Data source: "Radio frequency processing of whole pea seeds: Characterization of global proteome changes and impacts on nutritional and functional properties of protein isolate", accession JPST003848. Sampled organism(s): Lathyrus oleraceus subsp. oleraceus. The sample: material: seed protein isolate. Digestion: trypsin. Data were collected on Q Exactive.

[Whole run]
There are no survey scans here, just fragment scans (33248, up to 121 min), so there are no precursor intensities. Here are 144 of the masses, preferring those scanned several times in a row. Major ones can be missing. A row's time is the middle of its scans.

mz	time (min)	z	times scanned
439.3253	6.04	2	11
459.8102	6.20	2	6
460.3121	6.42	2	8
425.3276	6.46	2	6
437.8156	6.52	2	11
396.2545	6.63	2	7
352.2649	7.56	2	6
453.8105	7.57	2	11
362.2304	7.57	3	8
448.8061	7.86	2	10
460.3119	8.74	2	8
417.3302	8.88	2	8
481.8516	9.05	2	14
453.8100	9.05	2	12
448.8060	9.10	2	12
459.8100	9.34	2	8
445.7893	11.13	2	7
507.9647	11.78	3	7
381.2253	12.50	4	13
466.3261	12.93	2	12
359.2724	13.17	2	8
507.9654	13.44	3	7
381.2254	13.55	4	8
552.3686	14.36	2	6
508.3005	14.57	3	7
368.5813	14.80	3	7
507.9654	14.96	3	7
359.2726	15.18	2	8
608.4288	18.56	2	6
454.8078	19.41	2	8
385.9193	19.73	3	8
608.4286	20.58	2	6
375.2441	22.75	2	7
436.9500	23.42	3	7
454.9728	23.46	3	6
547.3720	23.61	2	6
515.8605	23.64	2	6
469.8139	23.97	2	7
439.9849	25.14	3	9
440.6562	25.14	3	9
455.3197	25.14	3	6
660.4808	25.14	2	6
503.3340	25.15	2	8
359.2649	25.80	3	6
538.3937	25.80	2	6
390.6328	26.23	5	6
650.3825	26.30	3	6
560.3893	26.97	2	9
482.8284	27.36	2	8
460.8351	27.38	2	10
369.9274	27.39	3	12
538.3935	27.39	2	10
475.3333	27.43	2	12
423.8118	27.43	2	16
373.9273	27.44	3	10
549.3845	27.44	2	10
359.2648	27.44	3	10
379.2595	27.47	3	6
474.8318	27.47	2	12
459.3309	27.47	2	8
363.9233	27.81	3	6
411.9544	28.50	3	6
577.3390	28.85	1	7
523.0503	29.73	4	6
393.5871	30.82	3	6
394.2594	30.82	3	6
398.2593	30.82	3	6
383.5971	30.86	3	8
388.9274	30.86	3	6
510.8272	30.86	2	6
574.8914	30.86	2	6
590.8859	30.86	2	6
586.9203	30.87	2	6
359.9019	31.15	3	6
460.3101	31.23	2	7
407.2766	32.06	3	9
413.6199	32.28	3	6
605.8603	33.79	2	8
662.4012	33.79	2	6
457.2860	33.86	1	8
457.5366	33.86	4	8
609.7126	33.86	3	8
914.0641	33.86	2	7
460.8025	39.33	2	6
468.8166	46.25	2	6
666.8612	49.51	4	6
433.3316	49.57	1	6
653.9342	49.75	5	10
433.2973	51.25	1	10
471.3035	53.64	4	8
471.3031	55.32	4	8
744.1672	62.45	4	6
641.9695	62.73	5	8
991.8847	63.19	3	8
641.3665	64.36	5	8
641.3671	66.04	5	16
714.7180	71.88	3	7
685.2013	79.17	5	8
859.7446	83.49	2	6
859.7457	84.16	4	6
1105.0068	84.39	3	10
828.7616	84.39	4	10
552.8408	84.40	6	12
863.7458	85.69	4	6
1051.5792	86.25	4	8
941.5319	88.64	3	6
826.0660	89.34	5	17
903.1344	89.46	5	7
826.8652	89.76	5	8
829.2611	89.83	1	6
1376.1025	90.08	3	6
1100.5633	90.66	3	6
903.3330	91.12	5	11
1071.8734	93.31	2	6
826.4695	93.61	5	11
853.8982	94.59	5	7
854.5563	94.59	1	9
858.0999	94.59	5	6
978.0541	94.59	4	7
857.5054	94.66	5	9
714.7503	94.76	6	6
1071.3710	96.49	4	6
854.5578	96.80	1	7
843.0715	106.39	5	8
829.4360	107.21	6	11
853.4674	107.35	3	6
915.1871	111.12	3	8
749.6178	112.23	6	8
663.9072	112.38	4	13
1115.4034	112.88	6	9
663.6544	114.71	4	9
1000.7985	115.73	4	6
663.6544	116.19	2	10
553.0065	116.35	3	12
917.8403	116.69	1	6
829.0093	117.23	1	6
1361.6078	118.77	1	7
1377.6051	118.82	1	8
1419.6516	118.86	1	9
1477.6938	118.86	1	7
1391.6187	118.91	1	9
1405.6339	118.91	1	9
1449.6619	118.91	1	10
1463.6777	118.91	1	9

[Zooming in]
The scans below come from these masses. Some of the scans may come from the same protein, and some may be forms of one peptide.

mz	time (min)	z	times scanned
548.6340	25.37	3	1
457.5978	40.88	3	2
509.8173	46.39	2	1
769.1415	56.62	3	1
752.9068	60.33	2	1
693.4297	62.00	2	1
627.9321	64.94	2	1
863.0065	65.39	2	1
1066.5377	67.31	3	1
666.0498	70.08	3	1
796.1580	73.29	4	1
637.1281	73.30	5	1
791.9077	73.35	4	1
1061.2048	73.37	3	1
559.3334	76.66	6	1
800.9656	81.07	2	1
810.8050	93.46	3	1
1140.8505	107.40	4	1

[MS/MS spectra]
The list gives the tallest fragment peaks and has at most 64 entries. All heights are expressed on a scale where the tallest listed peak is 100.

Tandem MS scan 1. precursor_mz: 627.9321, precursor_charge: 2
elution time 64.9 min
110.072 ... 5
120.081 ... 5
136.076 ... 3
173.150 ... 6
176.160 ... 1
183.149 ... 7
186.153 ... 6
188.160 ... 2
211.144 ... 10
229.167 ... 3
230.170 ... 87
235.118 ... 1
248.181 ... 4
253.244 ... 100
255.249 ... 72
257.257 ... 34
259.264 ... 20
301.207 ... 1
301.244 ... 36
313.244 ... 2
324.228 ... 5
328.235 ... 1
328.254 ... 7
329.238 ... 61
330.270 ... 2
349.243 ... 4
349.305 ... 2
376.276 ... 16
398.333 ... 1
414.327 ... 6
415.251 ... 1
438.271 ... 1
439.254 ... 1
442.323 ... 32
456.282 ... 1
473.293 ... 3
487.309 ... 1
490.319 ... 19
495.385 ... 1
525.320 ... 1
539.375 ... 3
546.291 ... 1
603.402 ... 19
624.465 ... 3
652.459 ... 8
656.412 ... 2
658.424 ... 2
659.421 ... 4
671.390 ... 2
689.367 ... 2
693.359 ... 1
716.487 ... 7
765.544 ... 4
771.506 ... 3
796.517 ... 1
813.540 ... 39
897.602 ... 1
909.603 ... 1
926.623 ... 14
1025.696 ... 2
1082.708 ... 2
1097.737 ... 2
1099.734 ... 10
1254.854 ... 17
Candidate: (tmt)-VLPLLNK(tmt)
Reliability: 99%
Identified fragments:
230.170: whole tag
301.244: a1
324.228: int LPL
329.238: b1
376.276: y1
414.327: a2
438.271: int PLLN
442.323: b2
473.293: y2-17
490.319: y2
539.375: b3
603.402: y3
624.465: a4
652.459: b4
716.487: y4
765.544: b5
796.517: y5-17
813.540: y5
909.603: y6-17
926.623: y6
1254.854: parent

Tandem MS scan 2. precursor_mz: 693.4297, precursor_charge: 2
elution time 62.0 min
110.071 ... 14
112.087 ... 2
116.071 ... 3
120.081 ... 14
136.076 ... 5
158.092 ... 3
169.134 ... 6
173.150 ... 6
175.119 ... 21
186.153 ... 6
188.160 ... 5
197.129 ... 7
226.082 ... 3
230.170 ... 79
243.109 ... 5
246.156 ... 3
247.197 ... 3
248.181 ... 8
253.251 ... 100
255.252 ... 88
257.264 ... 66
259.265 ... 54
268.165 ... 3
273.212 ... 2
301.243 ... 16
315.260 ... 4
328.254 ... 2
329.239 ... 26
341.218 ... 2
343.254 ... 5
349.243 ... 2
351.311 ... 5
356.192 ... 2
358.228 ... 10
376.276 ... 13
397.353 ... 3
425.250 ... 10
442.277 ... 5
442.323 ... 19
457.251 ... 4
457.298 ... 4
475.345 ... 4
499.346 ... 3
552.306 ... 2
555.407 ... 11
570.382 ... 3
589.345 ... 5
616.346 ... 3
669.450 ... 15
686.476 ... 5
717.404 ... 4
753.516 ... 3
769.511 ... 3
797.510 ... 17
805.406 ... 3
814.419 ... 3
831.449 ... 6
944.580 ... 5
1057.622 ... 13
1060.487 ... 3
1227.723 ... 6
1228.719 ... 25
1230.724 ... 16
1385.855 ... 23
Candidate: (tmt)-VLLNQFPVAR
Reliability: 99%
Identified fragments:
112.087: imm. R-17
120.081: imm. F
158.092: y1-17
175.119: y1
230.170: whole tag
246.156: y2
268.165: int PVA
301.243: a1
329.239: b1
341.218: int LLN
356.192: int LNQ
425.250: y4-17
442.277: y4
442.323: b2
555.407: b3
589.345: y5
669.450: b4
717.404: y6
769.511: a5
797.510: b5
814.419: y7-17
831.449: y7
944.580: b6
1057.622: y9
1385.855: parent

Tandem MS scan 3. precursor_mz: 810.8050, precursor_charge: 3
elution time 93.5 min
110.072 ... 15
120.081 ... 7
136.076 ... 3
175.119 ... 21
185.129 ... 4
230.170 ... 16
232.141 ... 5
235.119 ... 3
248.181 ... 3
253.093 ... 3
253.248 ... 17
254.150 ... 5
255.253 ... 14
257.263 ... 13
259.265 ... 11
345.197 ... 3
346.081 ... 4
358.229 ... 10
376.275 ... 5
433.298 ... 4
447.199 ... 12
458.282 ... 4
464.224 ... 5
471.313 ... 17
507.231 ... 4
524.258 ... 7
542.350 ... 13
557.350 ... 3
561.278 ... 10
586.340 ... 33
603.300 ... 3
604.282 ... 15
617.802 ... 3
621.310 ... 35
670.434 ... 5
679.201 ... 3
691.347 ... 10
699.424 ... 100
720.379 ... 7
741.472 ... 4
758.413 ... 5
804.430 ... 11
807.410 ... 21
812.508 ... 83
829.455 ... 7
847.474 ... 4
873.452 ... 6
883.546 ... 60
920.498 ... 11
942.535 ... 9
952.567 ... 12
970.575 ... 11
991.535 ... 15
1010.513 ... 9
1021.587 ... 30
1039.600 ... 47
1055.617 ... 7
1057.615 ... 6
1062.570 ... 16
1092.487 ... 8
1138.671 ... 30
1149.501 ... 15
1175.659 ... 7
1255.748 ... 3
Candidate: (tmt)-DLQLIASSVVLAALSVPPHDR
Reliability: 99%
Identified fragments:
110.072: imm. H
175.119: y1
185.129: int IA
230.170: whole tag
235.119: int PH
253.093: int HD
345.197: b1
447.199: int PPHD
458.282: b2
507.231: y4-17
524.258: y4
586.340: b3
603.300: y5-18
604.282: y5-17
621.310: y5
699.424: b4
720.379: y6
807.410: y7
812.508: b5
883.546: b6
920.498: y8
952.567: b7-18
970.575: b7
991.535: y9
1039.600: b8-18
1057.615: b8
1062.570: y10
1138.671: b9-18
1175.659: y11
1255.748: b10

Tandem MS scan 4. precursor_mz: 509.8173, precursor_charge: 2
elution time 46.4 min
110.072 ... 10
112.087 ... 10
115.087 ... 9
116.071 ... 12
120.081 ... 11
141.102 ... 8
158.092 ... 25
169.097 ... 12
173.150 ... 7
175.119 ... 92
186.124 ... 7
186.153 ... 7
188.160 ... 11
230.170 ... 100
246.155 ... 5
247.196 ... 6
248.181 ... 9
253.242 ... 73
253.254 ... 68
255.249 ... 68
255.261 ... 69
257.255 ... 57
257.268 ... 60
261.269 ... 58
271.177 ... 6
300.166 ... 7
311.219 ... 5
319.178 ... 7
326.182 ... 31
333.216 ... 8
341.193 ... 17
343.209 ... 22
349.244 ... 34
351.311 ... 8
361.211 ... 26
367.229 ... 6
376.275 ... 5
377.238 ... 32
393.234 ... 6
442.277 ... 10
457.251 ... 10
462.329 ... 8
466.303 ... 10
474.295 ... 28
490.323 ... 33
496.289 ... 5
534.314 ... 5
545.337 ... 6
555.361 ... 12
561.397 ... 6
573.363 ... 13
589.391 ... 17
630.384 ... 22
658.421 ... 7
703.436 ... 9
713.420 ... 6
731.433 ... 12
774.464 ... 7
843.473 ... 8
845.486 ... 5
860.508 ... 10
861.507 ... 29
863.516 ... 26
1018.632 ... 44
Candidate: (tmt)-MIVGTLR
Reliability: 99%
Identified fragments:
112.087: imm. R-17
158.092: y1-17
175.119: y1
230.170: whole tag
271.177: y2-17
333.216: a1
361.211: b1
474.295: b2
545.337: y5
573.363: b3
630.384: b4
658.421: y6
703.436: a5
713.420: b5-18
731.433: b5
1018.632: parent

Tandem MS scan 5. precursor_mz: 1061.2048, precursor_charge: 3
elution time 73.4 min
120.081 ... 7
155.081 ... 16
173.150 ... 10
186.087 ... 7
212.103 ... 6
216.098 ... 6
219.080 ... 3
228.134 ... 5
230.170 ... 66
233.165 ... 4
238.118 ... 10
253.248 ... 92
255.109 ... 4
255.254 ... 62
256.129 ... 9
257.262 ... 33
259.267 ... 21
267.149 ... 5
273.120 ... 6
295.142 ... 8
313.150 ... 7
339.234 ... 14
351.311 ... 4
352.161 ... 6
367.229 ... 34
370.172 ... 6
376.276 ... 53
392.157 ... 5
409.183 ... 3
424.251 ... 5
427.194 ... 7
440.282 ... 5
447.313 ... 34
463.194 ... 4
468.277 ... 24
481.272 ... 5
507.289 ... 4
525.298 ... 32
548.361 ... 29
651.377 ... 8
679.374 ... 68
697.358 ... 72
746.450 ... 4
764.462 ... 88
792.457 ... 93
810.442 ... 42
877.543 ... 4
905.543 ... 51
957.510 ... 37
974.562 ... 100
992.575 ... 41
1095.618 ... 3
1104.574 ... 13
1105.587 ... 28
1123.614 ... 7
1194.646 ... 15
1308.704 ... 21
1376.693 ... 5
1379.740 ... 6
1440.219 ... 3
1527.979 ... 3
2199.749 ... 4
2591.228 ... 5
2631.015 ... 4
Candidate: [+229.1629]-HTGPGILSMANAGPGTNGSQFFIC[+45.9877]TAK[+229.1629]
Reliability: 90%
Identified fragments:
120.081: imm. F
155.081: int GP
186.087: int AN
212.103: int GPG
216.098: int TN
219.080: int SM
230.170: whole tag
238.118: int TGP-18
255.109: int GTN-18
256.129: int TGP
267.149: int FF-28
273.120: int GTN
295.142: int FF
313.150: int TGPG
339.234: a1
367.229: b1
370.172: int PGTN
376.276: y1
427.194: int PGTNG
440.282: a2
447.313: y2
468.277: b2
507.289: b3-18
525.298: b3
548.361: y3
651.377: a5
679.374: b5
697.358: y4
764.462: a6
792.457: b6
810.442: y5
877.543: a7
905.543: b7
957.510: y6
974.562: b8-18
992.575: b8
1095.618: a9
1104.574: y7
1123.614: b9
1194.646: b10
1308.704: b11
1376.693: y10
1379.740: b12

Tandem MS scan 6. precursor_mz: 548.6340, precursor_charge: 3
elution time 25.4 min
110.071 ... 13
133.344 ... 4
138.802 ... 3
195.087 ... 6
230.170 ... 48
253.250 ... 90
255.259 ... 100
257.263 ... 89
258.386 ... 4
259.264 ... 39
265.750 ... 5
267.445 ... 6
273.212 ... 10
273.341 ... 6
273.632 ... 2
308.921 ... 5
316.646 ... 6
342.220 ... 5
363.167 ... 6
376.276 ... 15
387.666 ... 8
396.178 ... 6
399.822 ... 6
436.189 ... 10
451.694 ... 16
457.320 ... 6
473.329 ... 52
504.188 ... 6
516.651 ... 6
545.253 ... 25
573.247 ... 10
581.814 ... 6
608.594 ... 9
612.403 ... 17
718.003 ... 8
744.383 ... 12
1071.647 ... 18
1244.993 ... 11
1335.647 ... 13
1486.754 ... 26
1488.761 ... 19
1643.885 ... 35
Candidate: [+229.1629]-C[+45.9877]GHSNQLRPK[+229.1629]
Reliability: 90%
Identified fragments:
110.071: imm. H
230.170: whole tag
376.276: y1
387.666: b5^2+
436.189: b2
451.694: b6^2+
473.329: y2
545.253: a3
573.247: b3
612.403: y3-17
1071.647: y7
1643.885: parent

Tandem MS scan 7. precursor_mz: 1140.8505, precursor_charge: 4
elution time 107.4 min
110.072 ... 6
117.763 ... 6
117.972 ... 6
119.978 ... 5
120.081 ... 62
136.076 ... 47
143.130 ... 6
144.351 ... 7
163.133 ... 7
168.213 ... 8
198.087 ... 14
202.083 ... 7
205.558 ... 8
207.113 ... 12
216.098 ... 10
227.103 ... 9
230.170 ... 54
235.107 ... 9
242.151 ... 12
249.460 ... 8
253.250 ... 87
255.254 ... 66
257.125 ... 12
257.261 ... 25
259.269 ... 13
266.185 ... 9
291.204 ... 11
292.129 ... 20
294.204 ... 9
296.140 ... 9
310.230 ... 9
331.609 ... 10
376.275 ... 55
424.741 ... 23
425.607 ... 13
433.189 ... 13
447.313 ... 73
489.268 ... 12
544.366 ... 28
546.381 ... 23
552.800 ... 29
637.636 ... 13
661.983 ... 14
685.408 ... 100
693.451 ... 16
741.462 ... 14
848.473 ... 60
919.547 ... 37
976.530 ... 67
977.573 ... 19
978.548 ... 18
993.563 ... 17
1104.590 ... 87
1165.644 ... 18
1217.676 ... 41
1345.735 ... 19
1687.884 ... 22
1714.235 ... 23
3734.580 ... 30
Candidate: (tmt)-VLNEYQQIQSFSAFNSIFNNTGLFGIYASTGPEFVAK(tmt)
Reliability: 90%
Identified fragments:
120.081: imm. F
136.076: imm. Y
198.087: int QS-18
202.083: int NS
207.113: int SF-28
216.098: int QS
227.103: int PE
230.170: whole tag
235.107: int SF
242.151: int QI
257.125: int QQ
292.129: int YQ
376.275: y1
447.313: y2
546.381: y3
685.408: b4
693.451: y4
848.473: b5
919.547: y6
976.530: b6
1104.590: b7
1217.676: b8
1345.735: b9

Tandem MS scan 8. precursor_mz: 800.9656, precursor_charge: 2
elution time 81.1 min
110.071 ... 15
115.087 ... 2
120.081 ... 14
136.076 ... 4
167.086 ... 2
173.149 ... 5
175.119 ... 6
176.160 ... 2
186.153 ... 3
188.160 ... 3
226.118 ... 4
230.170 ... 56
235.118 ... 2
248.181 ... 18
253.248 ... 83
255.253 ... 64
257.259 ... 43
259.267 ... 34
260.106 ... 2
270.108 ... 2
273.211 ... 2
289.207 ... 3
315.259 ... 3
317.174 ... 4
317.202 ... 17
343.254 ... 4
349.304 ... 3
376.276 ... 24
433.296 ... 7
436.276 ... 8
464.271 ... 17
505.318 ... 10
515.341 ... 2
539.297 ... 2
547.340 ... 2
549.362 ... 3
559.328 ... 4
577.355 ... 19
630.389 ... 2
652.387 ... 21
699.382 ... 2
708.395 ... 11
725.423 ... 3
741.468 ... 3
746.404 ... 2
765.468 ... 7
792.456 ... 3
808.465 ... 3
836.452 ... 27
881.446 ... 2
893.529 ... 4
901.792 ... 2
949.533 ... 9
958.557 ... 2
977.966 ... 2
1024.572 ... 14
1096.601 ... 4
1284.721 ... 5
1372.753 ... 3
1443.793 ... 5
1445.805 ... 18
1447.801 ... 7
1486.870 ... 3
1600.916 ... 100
Candidate: (tmt)-SFLMQIFEK(tmt)
Reliability: 99%
Identified fragments:
120.081: imm. F
230.170: whole tag
289.207: a1
317.202: b1
376.276: y1
436.276: a2
464.271: b2
505.318: y2
549.362: a3
577.355: b3
652.387: y3
708.395: b4
765.468: y4
792.456: parent-17^2+
836.452: b5
893.529: y5
949.533: b6
1024.572: y6
1096.601: b7
1284.721: y8
1600.916: parent

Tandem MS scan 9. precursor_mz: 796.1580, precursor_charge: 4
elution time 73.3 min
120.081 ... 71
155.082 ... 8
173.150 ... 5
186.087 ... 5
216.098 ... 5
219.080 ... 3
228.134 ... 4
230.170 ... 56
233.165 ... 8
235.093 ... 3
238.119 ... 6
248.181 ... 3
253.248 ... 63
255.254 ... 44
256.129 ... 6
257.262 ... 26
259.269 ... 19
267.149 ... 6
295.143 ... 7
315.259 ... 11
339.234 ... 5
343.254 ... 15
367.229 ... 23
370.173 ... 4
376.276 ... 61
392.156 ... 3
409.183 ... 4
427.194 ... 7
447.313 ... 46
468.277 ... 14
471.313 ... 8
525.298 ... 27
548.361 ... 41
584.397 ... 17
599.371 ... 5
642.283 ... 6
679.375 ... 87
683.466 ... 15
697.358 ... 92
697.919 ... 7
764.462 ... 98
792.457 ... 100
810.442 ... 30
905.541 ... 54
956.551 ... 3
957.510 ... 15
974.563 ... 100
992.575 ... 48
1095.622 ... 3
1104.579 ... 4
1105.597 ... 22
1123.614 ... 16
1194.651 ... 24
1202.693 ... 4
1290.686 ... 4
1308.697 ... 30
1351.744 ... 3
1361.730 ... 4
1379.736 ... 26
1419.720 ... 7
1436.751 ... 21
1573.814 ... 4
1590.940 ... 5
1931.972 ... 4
Same neutral mass as scan 5, in a different charge state and at about the same time. The peaks in common include that scan's b12, y1, y2, y3, y4, y5, y6 and y7.
Candidate: [+229.1629]-HTGPGILSMANAGPGTNGSQFFIC[+45.9877]TAK[+229.1629]
Reliability: 90%
Identified fragments:
120.081: imm. F
155.082: int GP
186.087: int AN
216.098: int TN
219.080: int SM
230.170: whole tag
238.119: int TGP-18
256.129: int TGP
267.149: int FF-28
295.143: int FF
339.234: a1
367.229: b1
370.173: int PGTN
376.276: y1
427.194: int PGTNG
447.313: y2
468.277: b2
525.298: b3
548.361: y3
679.375: b5
697.358: y4
764.462: a6
792.457: b6
810.442: y5
905.541: b7
957.510: y6
974.563: b8-18
992.575: b8
1095.622: a9
1104.579: y7
1105.597: b9-18
1123.614: b9
1194.651: b10
1290.686: b11-18
1308.697: b11
1351.744: a12
1361.730: b12-18
1379.736: b12
1419.720: b13-17
1436.751: b13
1573.814: b15-17
1931.972: b19-18

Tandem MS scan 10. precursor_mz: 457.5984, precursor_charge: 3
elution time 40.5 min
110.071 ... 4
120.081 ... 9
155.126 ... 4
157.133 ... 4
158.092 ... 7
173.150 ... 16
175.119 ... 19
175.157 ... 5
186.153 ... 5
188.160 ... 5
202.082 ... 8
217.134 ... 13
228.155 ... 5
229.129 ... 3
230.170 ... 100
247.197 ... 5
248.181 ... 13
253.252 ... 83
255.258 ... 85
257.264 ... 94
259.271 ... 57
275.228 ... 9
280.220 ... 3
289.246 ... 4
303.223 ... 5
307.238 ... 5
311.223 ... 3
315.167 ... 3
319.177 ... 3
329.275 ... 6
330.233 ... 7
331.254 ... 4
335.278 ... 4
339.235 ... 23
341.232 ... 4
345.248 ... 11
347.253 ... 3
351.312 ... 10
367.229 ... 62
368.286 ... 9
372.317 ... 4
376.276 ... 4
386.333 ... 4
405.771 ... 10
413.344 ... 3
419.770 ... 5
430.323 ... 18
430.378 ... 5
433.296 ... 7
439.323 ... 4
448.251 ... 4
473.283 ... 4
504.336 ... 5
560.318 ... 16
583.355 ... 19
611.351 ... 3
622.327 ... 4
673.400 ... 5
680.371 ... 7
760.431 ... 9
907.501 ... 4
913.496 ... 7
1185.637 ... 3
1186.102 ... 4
Candidate: (tmt)-HPFSLSNIAR
Reliability: 99%
Identified fragments:
110.071: imm. H
120.081: imm. F
158.092: y1-17
175.119: y1
229.129: y2-17
230.170: whole tag
315.167: int LSN
339.235: a1
341.232: y3-18
367.229: b1
473.283: y4
560.318: y5
583.355: a3
611.351: b3
673.400: y6
680.371: b4-18
760.431: y7
907.501: y8

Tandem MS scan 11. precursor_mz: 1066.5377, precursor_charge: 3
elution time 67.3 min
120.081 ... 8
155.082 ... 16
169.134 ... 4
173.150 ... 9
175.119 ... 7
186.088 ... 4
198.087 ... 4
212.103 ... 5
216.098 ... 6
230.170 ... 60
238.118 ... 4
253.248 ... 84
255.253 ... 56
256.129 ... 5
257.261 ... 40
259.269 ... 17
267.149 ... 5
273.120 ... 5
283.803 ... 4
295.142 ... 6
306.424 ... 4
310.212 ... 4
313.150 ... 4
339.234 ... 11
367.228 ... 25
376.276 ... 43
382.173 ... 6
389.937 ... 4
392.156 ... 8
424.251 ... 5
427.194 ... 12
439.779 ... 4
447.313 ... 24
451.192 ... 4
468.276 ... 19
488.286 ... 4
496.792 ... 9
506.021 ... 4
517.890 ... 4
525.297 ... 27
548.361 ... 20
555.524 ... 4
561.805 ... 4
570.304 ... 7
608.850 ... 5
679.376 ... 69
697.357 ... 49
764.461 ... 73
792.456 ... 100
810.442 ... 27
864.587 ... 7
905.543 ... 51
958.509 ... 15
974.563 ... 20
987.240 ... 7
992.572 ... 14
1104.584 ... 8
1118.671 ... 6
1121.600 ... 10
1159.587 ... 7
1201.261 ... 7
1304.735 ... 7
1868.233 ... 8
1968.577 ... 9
Compared with scan 9, the neutral mass is about 15.99 Da heavier. Shared peaks include that scan's b7, b8, y1, y2, y3, y4, y5 and y7.
Candidate: [+229.1629]-HTGPGILSM[+15.9949]ANAGPGTNGSQFFIC[+45.9877]TAK[+229.1629]
Reliability: 90%
Identified fragments:
120.081: imm. F
155.082: int GP
186.088: int AN
198.087: int TN-18
212.103: int GPG
216.098: int TN
230.170: whole tag
238.118: int TGP-18
256.129: int TGP
267.149: int FF-28
273.120: int GTN
295.142: int FF
313.150: int TGPG
339.234: a1
367.228: b1
376.276: y1
427.194: int PGTNG
447.313: y2
468.276: b2
496.792: b8^2+
525.297: b3
548.361: y3
570.304: b9^2+
679.376: b5
697.357: y4
764.461: a6
792.456: b6
810.442: y5
905.543: b7
974.563: b8-18
992.572: b8
1104.584: y7
1121.600: b9-18

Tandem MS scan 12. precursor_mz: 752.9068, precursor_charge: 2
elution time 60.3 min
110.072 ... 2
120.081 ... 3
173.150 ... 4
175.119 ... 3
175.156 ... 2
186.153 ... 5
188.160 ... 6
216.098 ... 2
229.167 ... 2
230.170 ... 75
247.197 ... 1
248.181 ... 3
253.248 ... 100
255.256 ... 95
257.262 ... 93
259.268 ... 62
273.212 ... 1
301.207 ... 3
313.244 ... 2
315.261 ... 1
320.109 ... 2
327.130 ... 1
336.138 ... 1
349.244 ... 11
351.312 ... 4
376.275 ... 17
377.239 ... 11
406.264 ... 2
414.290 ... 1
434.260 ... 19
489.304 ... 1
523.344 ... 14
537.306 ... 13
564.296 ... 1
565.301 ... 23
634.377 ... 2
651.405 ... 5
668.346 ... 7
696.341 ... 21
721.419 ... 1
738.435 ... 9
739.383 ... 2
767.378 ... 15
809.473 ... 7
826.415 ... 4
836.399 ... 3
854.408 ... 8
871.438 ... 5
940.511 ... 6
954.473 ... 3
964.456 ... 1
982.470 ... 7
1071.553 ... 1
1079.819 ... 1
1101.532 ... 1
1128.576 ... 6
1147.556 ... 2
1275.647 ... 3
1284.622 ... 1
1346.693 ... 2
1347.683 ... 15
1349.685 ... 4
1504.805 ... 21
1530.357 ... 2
Candidate: (tmt)-FGMMASQFK(tmt)
Reliability: 99%
Identified fragments:
120.081: imm. F
230.170: whole tag
320.109: int GMM
349.244: a1
376.275: y1
377.239: b1
406.264: a2
434.260: b2
523.344: y2
537.306: a3
565.301: b3
634.377: y3-17
651.405: y3
668.346: a4
696.341: b4
738.435: y4
739.383: a5
767.378: b5
809.473: y5
826.415: a6
836.399: b6-18
854.408: b6
940.511: y6
954.473: a7
964.456: b7-18
982.470: b7
1071.553: y7
1128.576: y8
1504.805: parent

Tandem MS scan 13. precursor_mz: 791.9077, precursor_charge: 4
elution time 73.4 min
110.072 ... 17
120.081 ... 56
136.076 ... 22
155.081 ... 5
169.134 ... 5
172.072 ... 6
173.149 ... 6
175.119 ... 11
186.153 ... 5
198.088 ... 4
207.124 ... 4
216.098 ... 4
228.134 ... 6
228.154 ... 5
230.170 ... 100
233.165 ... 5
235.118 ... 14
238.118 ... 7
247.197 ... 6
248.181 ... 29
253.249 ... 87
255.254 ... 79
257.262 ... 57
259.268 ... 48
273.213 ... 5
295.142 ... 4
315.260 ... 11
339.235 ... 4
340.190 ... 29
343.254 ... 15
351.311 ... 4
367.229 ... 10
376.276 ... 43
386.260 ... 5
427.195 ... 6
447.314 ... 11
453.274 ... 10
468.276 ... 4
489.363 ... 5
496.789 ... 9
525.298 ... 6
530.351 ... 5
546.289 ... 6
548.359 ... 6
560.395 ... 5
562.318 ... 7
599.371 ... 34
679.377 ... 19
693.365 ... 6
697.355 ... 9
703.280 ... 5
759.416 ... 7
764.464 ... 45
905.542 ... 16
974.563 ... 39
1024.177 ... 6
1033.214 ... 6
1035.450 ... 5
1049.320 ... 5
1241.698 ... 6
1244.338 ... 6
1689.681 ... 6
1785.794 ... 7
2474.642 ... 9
Candidate: [+229.1629]-HTGPGILSMANAGP[+15.9949]GTNGSQFLIC[+45.9877]TAK[+229.1629] via the M+1 peak
Reliability: 65%
Next best: [+229.1629]-HTGPGILSM[+15.9949]ANAGPGTN[+0.9840]GSQFLIC[+45.9877]TAK[+229.1629], probability 15%; [+229.1629]-HTGPGILSM[+15.9949]ANAGPGTNGSQFLIC[+45.9877]TAK[+229.1629] via the M+1 peak, probability 5%; anything else, probability 15%
Identified fragments under the best match:
110.072: imm. H
120.081: imm. F
230.170: whole tag
339.235: a1
340.190: b5^2+
367.229: b1
376.276: y1
447.314: y2
453.274: b7^2+
468.276: b2
496.789: b8^2+
525.298: b3
530.351: y3-18
548.359: y3
679.377: b5
697.355: y4
905.542: b7
974.563: b8-18

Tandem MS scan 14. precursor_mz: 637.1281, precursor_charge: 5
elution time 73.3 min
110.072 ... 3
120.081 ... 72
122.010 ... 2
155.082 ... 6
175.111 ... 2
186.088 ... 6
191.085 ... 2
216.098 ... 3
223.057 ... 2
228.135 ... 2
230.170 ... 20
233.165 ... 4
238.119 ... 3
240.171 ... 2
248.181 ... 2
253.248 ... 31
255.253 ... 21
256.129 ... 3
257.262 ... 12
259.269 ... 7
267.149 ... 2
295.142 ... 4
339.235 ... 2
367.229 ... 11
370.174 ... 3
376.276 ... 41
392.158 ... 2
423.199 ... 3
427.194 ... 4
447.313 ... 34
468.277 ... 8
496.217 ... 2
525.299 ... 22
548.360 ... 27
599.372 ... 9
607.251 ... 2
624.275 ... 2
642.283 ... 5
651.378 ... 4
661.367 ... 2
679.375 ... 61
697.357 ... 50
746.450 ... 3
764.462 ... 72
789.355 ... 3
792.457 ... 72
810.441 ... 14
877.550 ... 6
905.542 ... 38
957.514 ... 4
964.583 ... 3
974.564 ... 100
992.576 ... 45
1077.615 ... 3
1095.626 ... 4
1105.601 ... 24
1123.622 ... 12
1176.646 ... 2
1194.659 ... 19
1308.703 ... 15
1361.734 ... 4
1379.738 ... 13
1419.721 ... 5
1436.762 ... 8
Same neutral mass as scan 9, in a different charge state and at about the same time. The peaks in common include scan 9's b12, b13, y1, y2, y3, y4, y5 and y6.
Candidate: [+229.1629]-HTGPGILSMANAGPGTNGSQFFIC[+45.9877]TAK[+229.1629]
Reliability: 90%
Identified fragments:
110.072: imm. H
120.081: imm. F
155.082: int GP
186.088: int AN
216.098: int TN
230.170: whole tag
238.119: int TGP-18
256.129: int TGP
267.149: int FF-28
295.142: int FF
339.235: a1
367.229: b1
370.174: int PGTN
376.276: y1
427.194: int PGTNG
447.313: y2
468.277: b2
525.299: b3
548.360: y3
651.378: a5
661.367: b5-18
679.375: b5
697.357: y4
764.462: a6
792.457: b6
810.441: y5
877.550: a7
905.542: b7
957.514: y6
964.583: a8
974.564: b8-18
992.576: b8
1095.626: a9
1105.601: b9-18
1123.622: b9
1176.646: b10-18
1194.659: b10
1308.703: b11
1361.734: b12-18
1379.738: b12
1419.721: b13-17
1436.762: b13

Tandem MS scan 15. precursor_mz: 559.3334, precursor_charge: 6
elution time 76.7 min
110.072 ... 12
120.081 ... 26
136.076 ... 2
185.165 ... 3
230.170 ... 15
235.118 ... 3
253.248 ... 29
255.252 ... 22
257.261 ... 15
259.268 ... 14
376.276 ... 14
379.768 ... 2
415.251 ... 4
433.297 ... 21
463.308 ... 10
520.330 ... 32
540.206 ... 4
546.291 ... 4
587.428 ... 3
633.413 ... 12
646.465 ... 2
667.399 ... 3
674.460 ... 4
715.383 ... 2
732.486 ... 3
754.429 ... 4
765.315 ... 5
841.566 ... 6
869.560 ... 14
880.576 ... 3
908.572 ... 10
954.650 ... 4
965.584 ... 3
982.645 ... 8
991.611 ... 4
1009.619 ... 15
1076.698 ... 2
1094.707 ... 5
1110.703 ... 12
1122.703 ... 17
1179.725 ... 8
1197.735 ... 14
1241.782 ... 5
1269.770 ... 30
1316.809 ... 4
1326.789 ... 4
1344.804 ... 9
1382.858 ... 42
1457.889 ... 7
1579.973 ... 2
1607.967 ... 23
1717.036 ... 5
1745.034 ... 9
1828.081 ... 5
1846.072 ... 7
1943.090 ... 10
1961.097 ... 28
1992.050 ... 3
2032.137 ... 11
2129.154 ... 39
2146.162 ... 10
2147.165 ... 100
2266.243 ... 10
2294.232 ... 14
Candidate: (tmt)-SK(tmt)PHTLFLPQHTDADFILVVLSGK(tmt)
Reliability: 75%
Next best: anything else, probability 25%
Identified fragments:
110.072: imm. H
120.081: imm. F
230.170: whole tag
235.118: int PH
376.276: y1
433.297: y2
520.330: y3
633.413: y4
646.465: a2
674.460: b2
732.486: y5
880.576: a4
908.572: b4
991.611: b5-18
1009.619: b5
1094.707: a6
1122.703: b6
1241.782: a7
1269.770: b7
1382.858: b8
1579.973: a10
1607.967: b10
1717.036: a11
1745.034: b11
1846.072: b12
1943.090: b13-18
1961.097: b13
2032.137: b14
2129.154: b15-18
2147.165: b15
2266.243: a16
2294.232: b16

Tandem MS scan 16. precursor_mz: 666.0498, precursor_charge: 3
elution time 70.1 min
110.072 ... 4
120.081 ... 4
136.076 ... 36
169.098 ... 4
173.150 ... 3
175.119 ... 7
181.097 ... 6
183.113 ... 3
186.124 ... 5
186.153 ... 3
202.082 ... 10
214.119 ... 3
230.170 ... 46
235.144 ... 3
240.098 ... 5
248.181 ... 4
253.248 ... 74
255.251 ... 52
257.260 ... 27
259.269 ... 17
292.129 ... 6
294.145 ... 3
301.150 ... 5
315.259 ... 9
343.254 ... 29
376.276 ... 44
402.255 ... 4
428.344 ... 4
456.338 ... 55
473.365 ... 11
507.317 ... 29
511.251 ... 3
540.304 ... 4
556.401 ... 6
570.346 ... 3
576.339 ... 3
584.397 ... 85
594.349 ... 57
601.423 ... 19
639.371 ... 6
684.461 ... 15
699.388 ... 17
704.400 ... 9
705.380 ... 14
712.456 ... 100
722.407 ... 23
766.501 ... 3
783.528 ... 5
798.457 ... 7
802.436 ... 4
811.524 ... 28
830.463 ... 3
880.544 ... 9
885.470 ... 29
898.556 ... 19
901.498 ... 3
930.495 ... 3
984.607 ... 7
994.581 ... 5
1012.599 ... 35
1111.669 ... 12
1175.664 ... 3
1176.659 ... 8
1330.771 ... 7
Candidate: (tmt)-LLQQVSNVYQSMK(tmt)
Reliability: 99%
Identified fragments:
136.076: imm. Y
186.124: int NV-28
202.082: int SN
214.119: int NV
230.170: whole tag
292.129: int YQ
301.150: int VSN
315.259: a1
343.254: b1
376.276: y1
428.344: a2
456.338: b2
507.317: y2
556.401: a3
576.339: y3-18
584.397: b3
594.349: y3
684.461: a4
704.400: y4-18
705.380: y4-17
712.456: b4
722.407: y4
783.528: a5
811.524: b5
880.544: b6-18
885.470: y5
898.556: b6
984.607: a7
994.581: b7-18
1012.599: b7
1111.669: b8

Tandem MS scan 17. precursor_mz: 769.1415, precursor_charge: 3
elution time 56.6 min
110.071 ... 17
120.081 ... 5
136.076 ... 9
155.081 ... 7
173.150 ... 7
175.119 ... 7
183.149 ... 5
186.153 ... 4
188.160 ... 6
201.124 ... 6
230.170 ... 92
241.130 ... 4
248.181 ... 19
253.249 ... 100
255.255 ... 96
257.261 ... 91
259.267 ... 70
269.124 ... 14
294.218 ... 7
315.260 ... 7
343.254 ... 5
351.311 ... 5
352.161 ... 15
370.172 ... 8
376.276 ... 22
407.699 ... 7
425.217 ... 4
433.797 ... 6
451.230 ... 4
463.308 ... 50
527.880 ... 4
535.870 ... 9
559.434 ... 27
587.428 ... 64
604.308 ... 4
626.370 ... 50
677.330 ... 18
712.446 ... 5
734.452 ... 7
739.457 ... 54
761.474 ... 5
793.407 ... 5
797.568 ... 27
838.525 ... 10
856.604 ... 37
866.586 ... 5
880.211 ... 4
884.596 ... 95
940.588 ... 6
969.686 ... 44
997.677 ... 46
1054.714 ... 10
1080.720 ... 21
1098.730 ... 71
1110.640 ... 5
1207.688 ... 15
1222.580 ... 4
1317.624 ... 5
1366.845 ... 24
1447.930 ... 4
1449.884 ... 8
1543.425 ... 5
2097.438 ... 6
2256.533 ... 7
Candidate: (tmt)-K(tmt)PLSITPGNTVLYSK(tmt)
Reliability: 99%
Identified fragments:
136.076: imm. Y
155.081: int PG
201.124: int LS
230.170: whole tag
269.124: int PGN
294.218: b1^2+
370.172: int TPGN
376.276: y1
433.797: b4-18^2+
463.308: y2
559.434: a1
587.428: b1
626.370: y3
734.452: b10^2+
739.457: y4
797.568: b3
838.525: y5
856.604: a4
866.586: b4-18
884.596: b4
969.686: a5
997.677: b5
1080.720: b6-18
1098.730: b6
1110.640: y8
1207.688: y9
1366.845: b9
1449.884: b10-18

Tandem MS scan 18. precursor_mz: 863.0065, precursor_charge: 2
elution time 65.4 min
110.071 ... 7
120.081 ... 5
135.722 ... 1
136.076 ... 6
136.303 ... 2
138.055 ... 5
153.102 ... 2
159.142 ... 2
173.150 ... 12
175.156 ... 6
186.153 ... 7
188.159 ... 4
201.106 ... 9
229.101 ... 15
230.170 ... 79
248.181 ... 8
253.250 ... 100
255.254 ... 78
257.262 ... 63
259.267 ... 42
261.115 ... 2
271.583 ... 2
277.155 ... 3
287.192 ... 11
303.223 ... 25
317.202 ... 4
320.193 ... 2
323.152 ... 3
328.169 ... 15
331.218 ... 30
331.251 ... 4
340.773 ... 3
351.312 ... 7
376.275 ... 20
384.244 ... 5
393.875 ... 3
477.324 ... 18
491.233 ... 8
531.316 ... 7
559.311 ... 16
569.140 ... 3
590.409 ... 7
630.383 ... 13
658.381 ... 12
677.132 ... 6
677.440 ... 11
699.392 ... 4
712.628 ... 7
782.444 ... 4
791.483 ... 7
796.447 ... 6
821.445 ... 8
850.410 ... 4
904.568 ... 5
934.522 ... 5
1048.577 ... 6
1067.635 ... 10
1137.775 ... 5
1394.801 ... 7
Candidate: (tmt)-TPMVYLNSITK(tmt)
Reliability: 99%
Identified fragments:
136.076: imm. Y
230.170: whole tag
303.223: a1
328.169: int PMV
331.218: b1
376.275: y1
477.324: y2
491.233: int PMVY
531.316: a3
559.311: b3
590.409: y3
630.383: a4
658.381: b4
677.440: y4
791.483: y5
821.445: b5
904.568: y6
934.522: b6
1048.577: b7
1067.635: y7
1394.801: y10

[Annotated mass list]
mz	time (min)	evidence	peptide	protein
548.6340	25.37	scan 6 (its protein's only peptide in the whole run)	[+229.1629]-C[+45.9877]GHSNQLRPK[+229.1629]	Ubiquitin-like domain-containing protein (A0A9D5AEY8) (rests on one peptide)
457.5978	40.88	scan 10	(tmt)-HPFSLSNIAR	Hydroxymethylglutaryl-CoA synthase (A0A9D4YIV0)
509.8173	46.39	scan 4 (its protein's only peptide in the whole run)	(tmt)-MIVGTLR	Small nuclear ribonucleoprotein G (A0A9D5BIL7) (rests on one peptide)
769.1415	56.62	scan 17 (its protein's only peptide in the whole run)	(tmt)-K(tmt)PLSITPGNTVLYSK(tmt)	a variant or close relative of 20 kDa chaperonin, chloroplastic (A0A9D5GY82) (rests on one peptide)
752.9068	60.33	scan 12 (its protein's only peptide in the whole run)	(tmt)-FGMMASQFK(tmt)	NAD(P)H dehydrogenase (quinone) (A0A9D4VPG2) (rests on one peptide)
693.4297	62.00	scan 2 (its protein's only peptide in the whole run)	(tmt)-VLLNQFPVAR	SHSP domain-containing protein (A0A9D4WWW5) (rests on one peptide)
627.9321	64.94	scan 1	(tmt)-VLPLLNK(tmt)	Eukaryotic translation initiation factor 3 subunit A (A0A9D4XU20)
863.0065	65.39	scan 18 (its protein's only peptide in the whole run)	(tmt)-TPMVYLNSITK(tmt)	Cysteine synthase (A0A9D4VMZ2) (rests on one peptide)
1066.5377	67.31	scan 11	[+229.1629]-HTGPGILSM[+15.9949]ANAGPGTNGSQFFIC[+45.9877]TAK[+229.1629]	Peptidyl-prolyl cis-trans isomerase (A0A9D4VQB0)
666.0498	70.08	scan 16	(tmt)-LLQQVSNVYQSMK(tmt)	Eukaryotic translation initiation factor 3 subunit A (A0A9D4XU20)
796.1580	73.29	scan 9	[+229.1629]-HTGPGILSMANAGPGTNGSQFFIC[+45.9877]TAK[+229.1629]	Peptidyl-prolyl cis-trans isomerase (A0A9D4VQB0)
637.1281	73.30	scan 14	[+229.1629]-HTGPGILSMANAGPGTNGSQFFIC[+45.9877]TAK[+229.1629]	Peptidyl-prolyl cis-trans isomerase (A0A9D4VQB0)
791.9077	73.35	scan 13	[+229.1629]-HTGPGILSMANAGP[+15.9949]GTNGSQFLIC[+45.9877]TAK[+229.1629] via the M+1 peak (modification uncertain)	a variant or close relative of Peptidyl-prolyl cis-trans isomerase (A0A9D4VQB0)
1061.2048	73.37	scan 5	[+229.1629]-HTGPGILSMANAGPGTNGSQFFIC[+45.9877]TAK[+229.1629]	Peptidyl-prolyl cis-trans isomerase (A0A9D4VQB0)
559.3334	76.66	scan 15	(tmt)-SK(tmt)PHTLFLPQHTDADFILVVLSGK(tmt) (uncertain)	-
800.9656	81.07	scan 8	(tmt)-SFLMQIFEK(tmt)	Hydroxymethylglutaryl-CoA synthase (A0A9D4YIV0)
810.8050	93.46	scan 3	(tmt)-DLQLIASSVVLAALSVPPHDR	Eukaryotic translation initiation factor 3 subunit A (A0A9D4XU20)
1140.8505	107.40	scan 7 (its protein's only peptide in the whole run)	(tmt)-VLNEYQQIQSFSAFNSIFNNTGLFGIYASTGPEFVAK(tmt)	Complex III subunit II (A0A9D4XLW6) (rests on one peptide)

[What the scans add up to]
- Scans 1, 3 and 16: 3 peptides of Eukaryotic translation initiation factor 3 subunit A (KIW84_031807, A0A9D4XU20). These scans cover residues 315-335, 414-420 and 454-466 of its 956 residues.
- Scans 5, 9, 11, 13 and 14: 2 peptides of Peptidyl-prolyl cis-trans isomerase (KIW84_074055, A0A9D4VQB0) or of its close relatives.
- Scans 8 and 10: 2 peptides of Hydroxymethylglutaryl-CoA synthase (KIW84_025302, A0A9D4YIV0). These scans cover residues 95-103 and 377-386 of its 467 residues.